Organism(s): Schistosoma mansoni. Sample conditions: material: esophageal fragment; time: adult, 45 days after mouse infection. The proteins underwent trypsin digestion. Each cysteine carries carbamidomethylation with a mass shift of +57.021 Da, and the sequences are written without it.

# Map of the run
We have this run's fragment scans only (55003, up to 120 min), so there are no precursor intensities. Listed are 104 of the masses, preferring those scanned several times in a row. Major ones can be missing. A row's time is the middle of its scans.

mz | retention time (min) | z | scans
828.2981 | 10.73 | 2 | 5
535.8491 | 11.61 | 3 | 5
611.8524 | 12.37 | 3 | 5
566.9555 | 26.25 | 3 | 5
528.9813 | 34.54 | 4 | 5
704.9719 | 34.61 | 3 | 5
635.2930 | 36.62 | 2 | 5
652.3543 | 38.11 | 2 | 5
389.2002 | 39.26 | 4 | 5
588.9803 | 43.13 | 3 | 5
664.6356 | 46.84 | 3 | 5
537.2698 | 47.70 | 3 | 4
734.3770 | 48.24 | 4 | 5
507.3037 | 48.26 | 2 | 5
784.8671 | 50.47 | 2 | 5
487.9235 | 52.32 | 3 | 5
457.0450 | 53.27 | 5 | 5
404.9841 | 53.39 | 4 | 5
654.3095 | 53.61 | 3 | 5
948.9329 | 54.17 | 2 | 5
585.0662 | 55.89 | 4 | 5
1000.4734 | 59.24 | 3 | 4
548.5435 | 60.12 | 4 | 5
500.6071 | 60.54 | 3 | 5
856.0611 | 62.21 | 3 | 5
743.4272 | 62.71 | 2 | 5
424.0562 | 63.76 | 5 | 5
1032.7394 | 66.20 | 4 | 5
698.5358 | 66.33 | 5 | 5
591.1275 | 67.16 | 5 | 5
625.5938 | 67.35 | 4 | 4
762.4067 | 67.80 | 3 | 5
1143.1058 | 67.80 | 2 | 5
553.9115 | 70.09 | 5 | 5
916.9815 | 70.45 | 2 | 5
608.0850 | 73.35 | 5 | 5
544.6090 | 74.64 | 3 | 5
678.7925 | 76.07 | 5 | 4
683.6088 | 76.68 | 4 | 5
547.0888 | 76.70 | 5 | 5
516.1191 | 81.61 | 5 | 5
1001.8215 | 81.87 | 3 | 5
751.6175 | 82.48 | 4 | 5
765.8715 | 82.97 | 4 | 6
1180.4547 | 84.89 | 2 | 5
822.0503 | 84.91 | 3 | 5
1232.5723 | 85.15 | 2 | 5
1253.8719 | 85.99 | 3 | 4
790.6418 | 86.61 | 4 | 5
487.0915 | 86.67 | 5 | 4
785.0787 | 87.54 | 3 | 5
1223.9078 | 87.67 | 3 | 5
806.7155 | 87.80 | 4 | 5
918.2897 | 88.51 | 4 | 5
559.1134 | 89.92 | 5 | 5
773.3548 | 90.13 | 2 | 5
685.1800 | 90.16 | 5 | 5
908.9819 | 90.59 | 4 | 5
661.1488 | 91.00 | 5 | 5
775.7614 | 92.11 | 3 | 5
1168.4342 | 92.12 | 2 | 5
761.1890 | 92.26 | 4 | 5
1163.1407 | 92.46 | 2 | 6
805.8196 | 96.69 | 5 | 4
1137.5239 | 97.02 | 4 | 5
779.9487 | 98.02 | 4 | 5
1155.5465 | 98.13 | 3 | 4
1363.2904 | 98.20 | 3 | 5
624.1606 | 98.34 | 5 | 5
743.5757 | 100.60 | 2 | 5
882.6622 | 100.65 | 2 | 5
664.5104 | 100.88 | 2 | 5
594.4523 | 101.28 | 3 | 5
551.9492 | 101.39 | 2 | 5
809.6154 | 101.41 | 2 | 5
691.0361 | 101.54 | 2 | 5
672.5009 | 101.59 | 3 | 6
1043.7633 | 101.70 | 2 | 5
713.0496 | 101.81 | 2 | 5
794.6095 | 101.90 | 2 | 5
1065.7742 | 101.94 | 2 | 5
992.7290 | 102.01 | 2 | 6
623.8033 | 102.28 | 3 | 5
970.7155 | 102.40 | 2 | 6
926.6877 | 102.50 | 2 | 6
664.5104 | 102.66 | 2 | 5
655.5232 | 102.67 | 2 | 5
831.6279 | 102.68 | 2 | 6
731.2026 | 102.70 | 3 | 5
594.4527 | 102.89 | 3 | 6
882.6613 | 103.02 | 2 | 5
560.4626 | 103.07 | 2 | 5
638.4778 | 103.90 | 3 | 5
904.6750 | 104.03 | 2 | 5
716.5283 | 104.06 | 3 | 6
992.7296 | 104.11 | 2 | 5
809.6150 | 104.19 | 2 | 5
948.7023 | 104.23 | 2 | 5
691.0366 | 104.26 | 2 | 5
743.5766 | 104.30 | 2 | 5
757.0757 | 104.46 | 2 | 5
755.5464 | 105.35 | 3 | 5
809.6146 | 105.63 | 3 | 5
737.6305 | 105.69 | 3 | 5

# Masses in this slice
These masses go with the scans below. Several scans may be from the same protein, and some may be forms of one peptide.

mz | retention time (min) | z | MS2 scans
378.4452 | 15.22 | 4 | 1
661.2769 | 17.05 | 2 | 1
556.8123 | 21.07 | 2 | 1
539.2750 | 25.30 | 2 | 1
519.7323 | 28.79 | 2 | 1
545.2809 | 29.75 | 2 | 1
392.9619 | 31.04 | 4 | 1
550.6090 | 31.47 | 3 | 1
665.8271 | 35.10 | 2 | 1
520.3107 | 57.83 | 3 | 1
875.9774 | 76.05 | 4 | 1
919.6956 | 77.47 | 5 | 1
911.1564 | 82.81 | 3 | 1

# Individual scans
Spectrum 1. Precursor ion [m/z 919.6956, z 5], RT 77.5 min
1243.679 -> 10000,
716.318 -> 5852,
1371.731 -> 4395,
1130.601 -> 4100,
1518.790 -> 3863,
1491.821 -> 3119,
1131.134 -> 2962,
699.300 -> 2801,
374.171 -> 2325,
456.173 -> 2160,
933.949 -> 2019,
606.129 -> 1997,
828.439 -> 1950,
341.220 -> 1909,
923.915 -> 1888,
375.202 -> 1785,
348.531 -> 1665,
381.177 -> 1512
Assignments: b3 +VIQ at 341.22, b10 at 1130.60, b11 +L at 1243.68, b12 +Q at 1371.73, b13 +F at 1518.79
Best candidate: VIQSTRPNAYLQFPAAYWIDPQNIQAQLVRLGTARPIDNR [60%] or anything else [40%]
Source protein: Protein kinase domain-containing protein (A0A3Q0KTA0), if the peptide is right

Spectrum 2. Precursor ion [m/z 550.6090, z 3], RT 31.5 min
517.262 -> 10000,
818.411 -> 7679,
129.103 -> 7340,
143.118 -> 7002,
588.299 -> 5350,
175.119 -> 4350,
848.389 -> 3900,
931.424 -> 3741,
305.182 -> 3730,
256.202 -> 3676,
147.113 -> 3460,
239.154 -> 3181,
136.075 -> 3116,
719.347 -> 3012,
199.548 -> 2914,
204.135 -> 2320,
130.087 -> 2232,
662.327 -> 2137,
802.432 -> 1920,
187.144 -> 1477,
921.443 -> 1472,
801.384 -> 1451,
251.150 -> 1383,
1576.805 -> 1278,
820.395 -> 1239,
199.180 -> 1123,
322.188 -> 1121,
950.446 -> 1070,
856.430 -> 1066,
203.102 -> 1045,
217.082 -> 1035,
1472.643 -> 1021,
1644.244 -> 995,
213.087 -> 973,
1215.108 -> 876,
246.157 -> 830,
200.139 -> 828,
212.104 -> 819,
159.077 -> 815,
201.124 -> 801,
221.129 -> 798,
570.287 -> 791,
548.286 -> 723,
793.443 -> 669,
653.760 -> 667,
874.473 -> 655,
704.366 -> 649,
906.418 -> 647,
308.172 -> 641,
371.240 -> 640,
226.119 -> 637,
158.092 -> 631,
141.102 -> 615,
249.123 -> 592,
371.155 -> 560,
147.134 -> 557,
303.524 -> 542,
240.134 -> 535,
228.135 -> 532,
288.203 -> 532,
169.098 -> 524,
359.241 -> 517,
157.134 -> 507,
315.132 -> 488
Assignments: y1 +K at 147.11, y2 +G at 204.14, y3 +T at 305.18, y5 +PD at 517.26, y6 +A at 588.30, y8 +TI at 802.43, b4 at 548.29, b5 +N at 662.33, b6 +G at 719.35, b7 +E at 848.39, y1-H2O at 129.10, y1-NH3 at 130.09, y6-H2O at 570.29, b8-H2O at 931.42, a7 at 820.40, internal-PDTG at 371.16, imm Y at 136.08
Best candidate: YRDINGETIAPDTGK [99%]
Source protein: Protein kinase domain-containing protein (A0A3Q0KTA0)

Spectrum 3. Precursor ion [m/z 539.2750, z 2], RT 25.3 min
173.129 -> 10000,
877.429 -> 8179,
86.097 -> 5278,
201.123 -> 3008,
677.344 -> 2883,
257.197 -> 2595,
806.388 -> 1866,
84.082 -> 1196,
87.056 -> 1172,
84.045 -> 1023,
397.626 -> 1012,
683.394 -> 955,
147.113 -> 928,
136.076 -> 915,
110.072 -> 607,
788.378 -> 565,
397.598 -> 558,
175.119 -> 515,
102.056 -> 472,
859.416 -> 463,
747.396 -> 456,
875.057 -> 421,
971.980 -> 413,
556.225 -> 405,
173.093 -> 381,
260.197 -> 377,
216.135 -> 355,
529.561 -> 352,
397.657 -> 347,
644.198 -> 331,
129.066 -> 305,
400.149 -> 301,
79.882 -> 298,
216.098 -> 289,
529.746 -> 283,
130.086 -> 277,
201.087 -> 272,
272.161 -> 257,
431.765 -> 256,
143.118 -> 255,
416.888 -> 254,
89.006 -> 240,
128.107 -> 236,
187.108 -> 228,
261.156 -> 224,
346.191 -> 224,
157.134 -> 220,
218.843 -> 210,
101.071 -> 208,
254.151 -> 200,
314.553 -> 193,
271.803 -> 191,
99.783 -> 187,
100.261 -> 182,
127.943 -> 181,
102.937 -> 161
Assignments: y1 +K at 147.11, y2 +L at 260.20, y6 at 677.34, y7 +E at 806.39, y8 +A at 877.43, b2 +SL at 201.12, b3 +A at 272.16, y1-NH3 at 130.09, y7-H2O at 788.38, y8-H2O at 859.42, b3-H2O at 254.15, a2 at 173.13, internal-AE-CO at 173.09, internal-AE at 201.09, imm E-H2O at 84.05, imm K-NH3 at 84.08, imm L/I at 86.10, imm N at 87.06, imm E at 102.06
Best candidate: SLAESNSELK [99%]
Source protein: YTH domain-containing protein (G4VB52)

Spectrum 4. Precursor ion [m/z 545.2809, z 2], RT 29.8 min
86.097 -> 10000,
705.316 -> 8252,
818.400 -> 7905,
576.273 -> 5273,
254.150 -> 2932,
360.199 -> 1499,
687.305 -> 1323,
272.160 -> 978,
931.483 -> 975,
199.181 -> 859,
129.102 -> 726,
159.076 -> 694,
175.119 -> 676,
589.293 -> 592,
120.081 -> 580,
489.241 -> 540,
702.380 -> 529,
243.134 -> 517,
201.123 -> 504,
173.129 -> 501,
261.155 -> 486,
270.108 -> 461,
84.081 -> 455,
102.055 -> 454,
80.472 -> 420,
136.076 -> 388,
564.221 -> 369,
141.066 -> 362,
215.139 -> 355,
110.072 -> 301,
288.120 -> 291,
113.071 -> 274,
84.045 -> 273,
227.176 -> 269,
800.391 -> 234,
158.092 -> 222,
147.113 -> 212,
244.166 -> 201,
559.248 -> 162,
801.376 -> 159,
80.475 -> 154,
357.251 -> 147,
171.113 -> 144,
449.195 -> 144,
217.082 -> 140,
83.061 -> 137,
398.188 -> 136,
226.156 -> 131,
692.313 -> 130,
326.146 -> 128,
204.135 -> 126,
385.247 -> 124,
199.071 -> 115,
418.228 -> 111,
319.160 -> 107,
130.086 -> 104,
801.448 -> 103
Assignments: y1 +R at 175.12, y3 +GQ at 360.20, y4 +E at 489.24, y5 +S at 576.27, y6 +E at 705.32, y7 +L at 818.40, y8 +I at 931.48, b2 +AS at 159.08, b3 +I at 272.16, b4 +L at 385.25, y1-NH3 at 158.09, y5-NH3 at 559.25, y6-H2O at 687.31, y7-H2O at 800.39, y7-NH3 at 801.38, b2-H2O at 141.07, b3-H2O at 254.15, a3 at 244.17, a4 at 357.25, internal-SI-CO at 173.13, internal-ES-H2O at 199.07, internal-IL-CO at 199.18, internal-SI at 201.12, internal-LE-CO at 215.14, internal-ES at 217.08, internal-IL at 227.18, internal-LE at 243.13, imm E-H2O at 84.05, imm L/I at 86.10, imm E at 102.06
Best candidate: ASILESEGQR [99%]
Source protein: SPFH domain / Band 7 family protein, putative (A0A3Q0KHL1)
Likely also present: ASEVLGNVDGK, charge 2, m/z 544.78; its peaks: y1 at 147.11, y2 at 204.14, b3 at 288.12, y3 at 319.16, y4 at 418.23, y6 at 589.29, y7 at 702.38, y8 at 801.45

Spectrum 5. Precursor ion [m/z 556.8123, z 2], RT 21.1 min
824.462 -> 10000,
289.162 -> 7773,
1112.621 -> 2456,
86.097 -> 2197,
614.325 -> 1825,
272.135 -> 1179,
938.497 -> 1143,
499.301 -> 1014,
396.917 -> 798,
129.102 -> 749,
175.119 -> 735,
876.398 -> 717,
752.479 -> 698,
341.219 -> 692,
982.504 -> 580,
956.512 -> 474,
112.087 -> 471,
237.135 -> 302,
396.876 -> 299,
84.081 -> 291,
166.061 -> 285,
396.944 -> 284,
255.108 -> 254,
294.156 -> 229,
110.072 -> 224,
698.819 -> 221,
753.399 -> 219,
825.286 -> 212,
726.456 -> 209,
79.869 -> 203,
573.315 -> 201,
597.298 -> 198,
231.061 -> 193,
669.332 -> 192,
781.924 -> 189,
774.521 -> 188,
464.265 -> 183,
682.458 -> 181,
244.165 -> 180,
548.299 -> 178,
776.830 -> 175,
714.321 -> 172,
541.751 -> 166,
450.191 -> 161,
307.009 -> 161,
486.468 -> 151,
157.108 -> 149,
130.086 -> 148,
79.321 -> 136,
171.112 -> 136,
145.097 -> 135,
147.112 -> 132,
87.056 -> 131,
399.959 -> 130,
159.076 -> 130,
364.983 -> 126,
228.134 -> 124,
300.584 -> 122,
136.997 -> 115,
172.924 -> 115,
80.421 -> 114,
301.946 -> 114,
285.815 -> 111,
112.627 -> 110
Assignments: y1 +R at 175.12, y2 +N at 289.16, y5 +PID at 614.33, b2 +LG at 171.11, b5 +TAR at 499.30, b8 +PID at 824.46, b9 +N at 938.50, y1-H2O at 157.11, y2-NH3 at 272.14, y5-NH3 at 597.30, y6-NH3 at 753.40, y9-NH3 at 982.50, a3 at 244.17, precursor-NH3++ at 548.30, precursor at 1112.62, internal-GT at 159.08, imm L/I at 86.10, imm N at 87.06, imm R-NH3 at 112.09
Best candidate: LGTARPIDNR [90%]
Source protein: Protein kinase domain-containing protein (A0A3Q0KTA0)

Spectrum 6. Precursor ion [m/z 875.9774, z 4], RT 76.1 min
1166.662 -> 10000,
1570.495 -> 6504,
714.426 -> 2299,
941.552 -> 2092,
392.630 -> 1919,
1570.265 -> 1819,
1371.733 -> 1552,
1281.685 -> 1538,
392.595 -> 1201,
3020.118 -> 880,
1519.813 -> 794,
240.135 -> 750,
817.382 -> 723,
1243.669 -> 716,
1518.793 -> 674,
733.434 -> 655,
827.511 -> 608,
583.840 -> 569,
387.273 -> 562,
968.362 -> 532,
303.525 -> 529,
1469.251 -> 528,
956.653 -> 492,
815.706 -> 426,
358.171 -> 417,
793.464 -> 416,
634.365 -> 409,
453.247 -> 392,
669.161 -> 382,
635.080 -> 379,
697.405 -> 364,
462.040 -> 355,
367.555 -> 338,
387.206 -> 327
Assignments: y3 +LVR at 387.27, y6 +QAQ at 714.43, y7 +I at 827.51, y8 +N at 941.55, y10 +PQ at 1166.66, y10++ at 583.84, y11 +D at 1281.69, b11 at 1243.67, b12 +Q at 1371.73, b13 +F at 1518.79, y6-NH3 at 697.41, internal-PAA at 240.14, internal-PQNI at 453.25
Best candidate: VIQSTRPNAYLQFPAAYWIDPQNIQAQLVR [90%]
Source protein: Protein kinase domain-containing protein (A0A3Q0KTA0)

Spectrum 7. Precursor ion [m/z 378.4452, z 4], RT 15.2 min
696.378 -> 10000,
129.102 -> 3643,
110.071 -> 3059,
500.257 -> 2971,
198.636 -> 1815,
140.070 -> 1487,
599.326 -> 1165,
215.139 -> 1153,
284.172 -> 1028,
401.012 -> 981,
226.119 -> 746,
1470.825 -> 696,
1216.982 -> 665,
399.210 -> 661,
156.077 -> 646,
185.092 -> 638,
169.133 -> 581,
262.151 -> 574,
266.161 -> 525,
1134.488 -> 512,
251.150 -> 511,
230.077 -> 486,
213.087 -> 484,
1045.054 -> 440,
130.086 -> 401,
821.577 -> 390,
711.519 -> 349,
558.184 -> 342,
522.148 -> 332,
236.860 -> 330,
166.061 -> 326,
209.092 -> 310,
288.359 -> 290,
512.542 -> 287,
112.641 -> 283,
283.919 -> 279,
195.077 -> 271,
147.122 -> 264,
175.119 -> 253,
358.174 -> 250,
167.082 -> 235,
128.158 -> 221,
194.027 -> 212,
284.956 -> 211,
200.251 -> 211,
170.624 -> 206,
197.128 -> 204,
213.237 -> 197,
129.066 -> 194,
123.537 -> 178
Assignments: y1 +R at 175.12, y2 +S at 262.15, y3 +H at 399.21, y4 +T at 500.26, y5 +V at 599.33, y6 +P at 696.38, a2 at 215.14, internal-PV-CO at 169.13, internal-PV at 197.13, internal-ND at 230.08, internal-DNK at 358.17, imm H at 110.07
Best candidate: IETNDNKPVTHSR [95%]
Source protein: YTH domain-containing protein (G4VB52)

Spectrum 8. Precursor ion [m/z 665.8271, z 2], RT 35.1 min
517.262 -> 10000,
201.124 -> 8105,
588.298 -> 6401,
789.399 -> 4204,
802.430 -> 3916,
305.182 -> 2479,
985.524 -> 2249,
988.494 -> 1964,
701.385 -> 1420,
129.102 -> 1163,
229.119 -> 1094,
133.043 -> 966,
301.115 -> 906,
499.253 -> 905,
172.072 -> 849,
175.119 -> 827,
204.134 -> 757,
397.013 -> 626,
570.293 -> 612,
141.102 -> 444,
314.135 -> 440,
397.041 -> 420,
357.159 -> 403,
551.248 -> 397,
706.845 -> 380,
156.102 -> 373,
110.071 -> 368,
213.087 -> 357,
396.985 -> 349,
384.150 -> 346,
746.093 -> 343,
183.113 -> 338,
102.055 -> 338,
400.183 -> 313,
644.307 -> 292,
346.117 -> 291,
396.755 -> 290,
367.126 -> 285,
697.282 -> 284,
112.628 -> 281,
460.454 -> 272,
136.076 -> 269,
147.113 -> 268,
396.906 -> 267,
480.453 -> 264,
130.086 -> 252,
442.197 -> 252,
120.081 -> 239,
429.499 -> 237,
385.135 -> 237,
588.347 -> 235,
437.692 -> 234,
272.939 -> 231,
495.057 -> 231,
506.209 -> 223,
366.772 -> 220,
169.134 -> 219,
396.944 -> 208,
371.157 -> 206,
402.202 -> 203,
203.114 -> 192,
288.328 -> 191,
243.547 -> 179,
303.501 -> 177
Compared with scan 2, the neutral mass is about 319.17 Da lighter. Recurring here: that scan's y1, y2, y3, y5, y6 and y8. Shifted by that mass: that scan's b4 to 229.12 (b2 here), b6 to 400.18 (b4 here).
Assignments: y1 +K at 147.11, y2 +G at 204.13, y3 +T at 305.18, y5 +PD at 517.26, y6 +A at 588.30, y7 +I at 701.39, y8 +T at 802.43, y10 +GE at 988.49, b2 +DI at 229.12, b4 +NG at 400.18, y1-H2O at 129.10, y1-NH3 at 130.09, y4-H2O at 402.20, y5-H2O at 499.25, y6-H2O at 570.29, a2 at 201.12, internal-NG at 172.07, internal-PD at 213.09, internal-NGE at 301.12, internal-PDT at 314.14, internal-PDTG at 371.16, imm E at 102.06
Best candidate: DINGETIAPDTGK [99%]
Source protein: Protein kinase domain-containing protein (A0A3Q0KTA0)

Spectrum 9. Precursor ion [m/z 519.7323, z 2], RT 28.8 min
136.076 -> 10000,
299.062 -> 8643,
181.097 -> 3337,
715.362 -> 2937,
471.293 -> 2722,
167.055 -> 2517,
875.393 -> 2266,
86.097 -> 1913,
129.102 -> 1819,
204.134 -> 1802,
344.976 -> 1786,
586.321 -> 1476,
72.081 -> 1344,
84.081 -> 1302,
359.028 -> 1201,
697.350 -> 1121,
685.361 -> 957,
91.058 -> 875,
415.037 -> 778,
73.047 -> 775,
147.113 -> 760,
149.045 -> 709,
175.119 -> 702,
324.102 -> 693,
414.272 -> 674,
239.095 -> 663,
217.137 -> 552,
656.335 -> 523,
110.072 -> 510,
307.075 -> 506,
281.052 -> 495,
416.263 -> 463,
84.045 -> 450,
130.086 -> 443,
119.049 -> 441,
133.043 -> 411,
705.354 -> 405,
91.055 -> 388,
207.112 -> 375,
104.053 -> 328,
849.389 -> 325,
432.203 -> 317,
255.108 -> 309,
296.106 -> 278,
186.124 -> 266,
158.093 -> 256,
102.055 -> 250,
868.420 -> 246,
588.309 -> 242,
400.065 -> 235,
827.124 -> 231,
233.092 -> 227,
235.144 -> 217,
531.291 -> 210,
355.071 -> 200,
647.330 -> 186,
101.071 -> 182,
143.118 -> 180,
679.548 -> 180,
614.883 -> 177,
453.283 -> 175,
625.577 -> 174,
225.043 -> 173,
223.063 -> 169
Assignments: y1 +K at 147.11, y2 +G at 204.13, y4 +PL at 414.27, y5 +G at 471.29, y6 +D at 586.32, y7 +E at 715.36, y8 +C at 875.39, b2 +YC at 324.10, y1-H2O at 129.10, y1-NH3 at 130.09, y2-H2O at 186.12, y7-H2O at 697.35, a2 at 296.11, imm E-H2O at 84.05, imm K-NH3 at 84.08, imm L/I at 86.10, imm E at 102.06, imm C(cam) at 133.04, imm Y at 136.08
Best candidate: YCEDGPLGK [99%]
Source protein: Protein kinase domain-containing protein (A0A3Q0KTA0)

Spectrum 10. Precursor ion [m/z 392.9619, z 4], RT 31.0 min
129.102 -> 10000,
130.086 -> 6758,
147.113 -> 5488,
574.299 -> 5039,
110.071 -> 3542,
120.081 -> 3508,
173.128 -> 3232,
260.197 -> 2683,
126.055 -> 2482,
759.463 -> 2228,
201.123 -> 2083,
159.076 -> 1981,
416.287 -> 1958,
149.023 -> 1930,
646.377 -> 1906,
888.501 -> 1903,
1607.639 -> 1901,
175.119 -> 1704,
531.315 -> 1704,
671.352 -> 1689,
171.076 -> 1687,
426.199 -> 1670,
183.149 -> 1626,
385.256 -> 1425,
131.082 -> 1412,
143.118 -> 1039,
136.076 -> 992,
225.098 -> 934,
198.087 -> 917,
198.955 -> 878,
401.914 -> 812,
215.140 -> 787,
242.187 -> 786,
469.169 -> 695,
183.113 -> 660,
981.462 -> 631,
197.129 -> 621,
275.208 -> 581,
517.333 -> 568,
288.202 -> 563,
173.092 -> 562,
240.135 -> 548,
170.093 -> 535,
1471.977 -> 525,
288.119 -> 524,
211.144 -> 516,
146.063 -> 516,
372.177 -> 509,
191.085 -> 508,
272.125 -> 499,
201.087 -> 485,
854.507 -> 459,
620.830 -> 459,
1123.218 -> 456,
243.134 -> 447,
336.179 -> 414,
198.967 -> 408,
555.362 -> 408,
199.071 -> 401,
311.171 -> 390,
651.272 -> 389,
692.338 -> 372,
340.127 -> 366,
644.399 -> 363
Assignments: y1 +K at 147.11, y2 +I at 260.20, y4 +GV at 416.29, y5 +D at 531.32, y6 +I at 644.40, y11++ at 620.83, y1-H2O at 129.10, y1-NH3 at 130.09, y2-H2O at 242.19, b2-H2O at 198.09, b2-NH3 at 199.07, b3-H2O at 311.17, b4-H2O at 426.20, b6-NH3 at 651.27, internal-DGV at 272.13, internal-DSH at 340.13, internal-DSHE at 469.17, imm H at 110.07
Best candidate: QSLDSHEKIDGVIK [90%]
Source protein: Protein kinase domain-containing protein (A0A3Q0KTA0)
Likely also present: MSAEIEELKK, charge 3, m/z 393.21; its peaks: y2 at 275.21, y4 at 517.33, y5 at 646.38, y6 at 759.46, y7 at 888.50

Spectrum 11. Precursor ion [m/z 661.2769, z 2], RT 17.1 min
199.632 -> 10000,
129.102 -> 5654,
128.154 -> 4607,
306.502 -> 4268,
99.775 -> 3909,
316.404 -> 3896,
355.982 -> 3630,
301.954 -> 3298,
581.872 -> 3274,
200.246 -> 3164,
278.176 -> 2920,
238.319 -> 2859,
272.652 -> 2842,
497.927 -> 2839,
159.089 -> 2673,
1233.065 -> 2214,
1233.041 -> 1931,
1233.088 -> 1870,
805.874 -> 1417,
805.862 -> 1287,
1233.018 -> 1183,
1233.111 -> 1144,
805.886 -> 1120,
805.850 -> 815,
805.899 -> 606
Assignments: nothing assigned
Best candidate: no peptide assigned

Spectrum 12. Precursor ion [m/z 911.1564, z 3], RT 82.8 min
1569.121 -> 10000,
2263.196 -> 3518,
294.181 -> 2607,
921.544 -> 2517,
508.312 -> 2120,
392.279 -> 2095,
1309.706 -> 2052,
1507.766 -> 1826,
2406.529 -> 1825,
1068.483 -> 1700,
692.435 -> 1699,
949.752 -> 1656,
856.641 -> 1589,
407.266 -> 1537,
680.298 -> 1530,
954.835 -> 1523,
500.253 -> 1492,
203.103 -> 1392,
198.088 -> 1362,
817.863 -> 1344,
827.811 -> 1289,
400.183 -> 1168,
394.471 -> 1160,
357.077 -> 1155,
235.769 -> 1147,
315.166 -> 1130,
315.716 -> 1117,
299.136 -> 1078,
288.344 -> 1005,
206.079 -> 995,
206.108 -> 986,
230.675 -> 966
Assignments: y2 +FK at 294.18, y3 +I at 407.27, y4 +T at 508.31, y6 +AL at 692.44, y8 +TQ at 921.54, y12 at 1309.71, b2 +TT at 203.10, b3-H2O at 299.14, b4-H2O at 400.18, internal-NTV at 315.17
Best candidate: TTNTVLLPSHSGDVASMVTQALTIFK [90%]
Source protein: SPFH domain / Band 7 family protein, putative (A0A3Q0KHL1)

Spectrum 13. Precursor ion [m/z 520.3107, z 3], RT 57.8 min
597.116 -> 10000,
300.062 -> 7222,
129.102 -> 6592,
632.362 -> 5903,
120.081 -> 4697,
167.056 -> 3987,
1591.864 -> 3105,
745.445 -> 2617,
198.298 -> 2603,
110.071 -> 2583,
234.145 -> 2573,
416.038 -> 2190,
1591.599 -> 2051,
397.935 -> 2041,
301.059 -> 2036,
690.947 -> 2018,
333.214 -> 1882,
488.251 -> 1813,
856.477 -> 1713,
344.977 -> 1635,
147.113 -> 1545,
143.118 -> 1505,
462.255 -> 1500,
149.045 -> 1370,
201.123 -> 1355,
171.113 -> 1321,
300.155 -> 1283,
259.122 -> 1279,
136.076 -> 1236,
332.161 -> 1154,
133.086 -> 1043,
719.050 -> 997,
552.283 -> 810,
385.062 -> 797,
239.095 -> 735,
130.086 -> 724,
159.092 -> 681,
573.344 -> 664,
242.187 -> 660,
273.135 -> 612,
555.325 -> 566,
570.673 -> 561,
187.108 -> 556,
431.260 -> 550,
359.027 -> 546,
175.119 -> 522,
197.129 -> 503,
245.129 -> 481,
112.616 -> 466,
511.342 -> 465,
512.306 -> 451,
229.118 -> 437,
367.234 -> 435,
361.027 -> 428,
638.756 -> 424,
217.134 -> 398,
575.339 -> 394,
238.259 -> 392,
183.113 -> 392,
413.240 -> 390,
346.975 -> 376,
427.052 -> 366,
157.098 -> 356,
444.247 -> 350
Assignments: y1 +K at 147.11, y2 +S at 234.15, y3 +V at 333.21, y4 +E at 462.26, y5 +L at 575.34, y6 +G at 632.36, y7 +L at 745.45, b2 +IK at 242.19, b5 +SPF at 573.34, y1-H2O at 129.10, y1-NH3 at 130.09, y4-H2O at 444.25, y8-NH3 at 856.48, b5-H2O at 555.33, internal-GLE at 300.16, internal-SPF at 332.16, internal-LGLE at 413.24, imm F at 120.08
Best candidate: IKSPFIQLGLEVSK [99%]
Source protein: Protein kinase domain-containing protein (A0A3Q0KTA0)

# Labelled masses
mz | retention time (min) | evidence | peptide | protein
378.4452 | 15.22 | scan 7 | IETNDNKPVTHSR | YTH domain-containing protein (G4VB52)
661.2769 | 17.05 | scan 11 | unlabelled | -
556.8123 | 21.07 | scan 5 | LGTARPIDNR | Protein kinase domain-containing protein (A0A3Q0KTA0)
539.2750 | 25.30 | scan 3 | SLAESNSELK | YTH domain-containing protein (G4VB52)
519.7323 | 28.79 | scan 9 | YCEDGPLGK | Protein kinase domain-containing protein (A0A3Q0KTA0)
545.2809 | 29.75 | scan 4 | ASILESEGQR | SPFH domain / Band 7 family protein, putative (A0A3Q0KHL1)
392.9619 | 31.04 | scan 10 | QSLDSHEKIDGVIK | Protein kinase domain-containing protein (A0A3Q0KTA0)
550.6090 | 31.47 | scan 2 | YRDINGETIAPDTGK | Protein kinase domain-containing protein (A0A3Q0KTA0)
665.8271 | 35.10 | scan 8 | DINGETIAPDTGK | Protein kinase domain-containing protein (A0A3Q0KTA0)
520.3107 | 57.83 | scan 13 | IKSPFIQLGLEVSK | Protein kinase domain-containing protein (A0A3Q0KTA0)
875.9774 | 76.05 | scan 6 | VIQSTRPNAYLQFPAAYWIDPQNIQAQLVR | Protein kinase domain-containing protein (A0A3Q0KTA0)
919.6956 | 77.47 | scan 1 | VIQSTRPNAYLQFPAAYWIDPQNIQAQLVRLGTARPIDNR (uncertain) | Protein kinase domain-containing protein (A0A3Q0KTA0), if the peptide is right
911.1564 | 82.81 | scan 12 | TTNTVLLPSHSGDVASMVTQALTIFK | SPFH domain / Band 7 family protein, putative (A0A3Q0KHL1)

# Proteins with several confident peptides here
- Scans 2, 5, 6, 8, 9, 10 and 13: 7 peptides of Protein kinase domain-containing protein (A0A3Q0KTA0). These scans cover residues 115-129, 163-176, 247-269 and 273-312 of its 523 residues. Scan 1 may belong here too.
- Scans 3 and 7: 2 peptides of YTH domain-containing protein (G4VB52). These scans cover residues 505-514 and 672-684 of its 736 residues.
- Scans 4 and 12: 2 peptides of SPFH domain / Band 7 family protein, putative (A0A3Q0KHL1). These scans cover residues 197-206 and 287-312 of its 392 residues.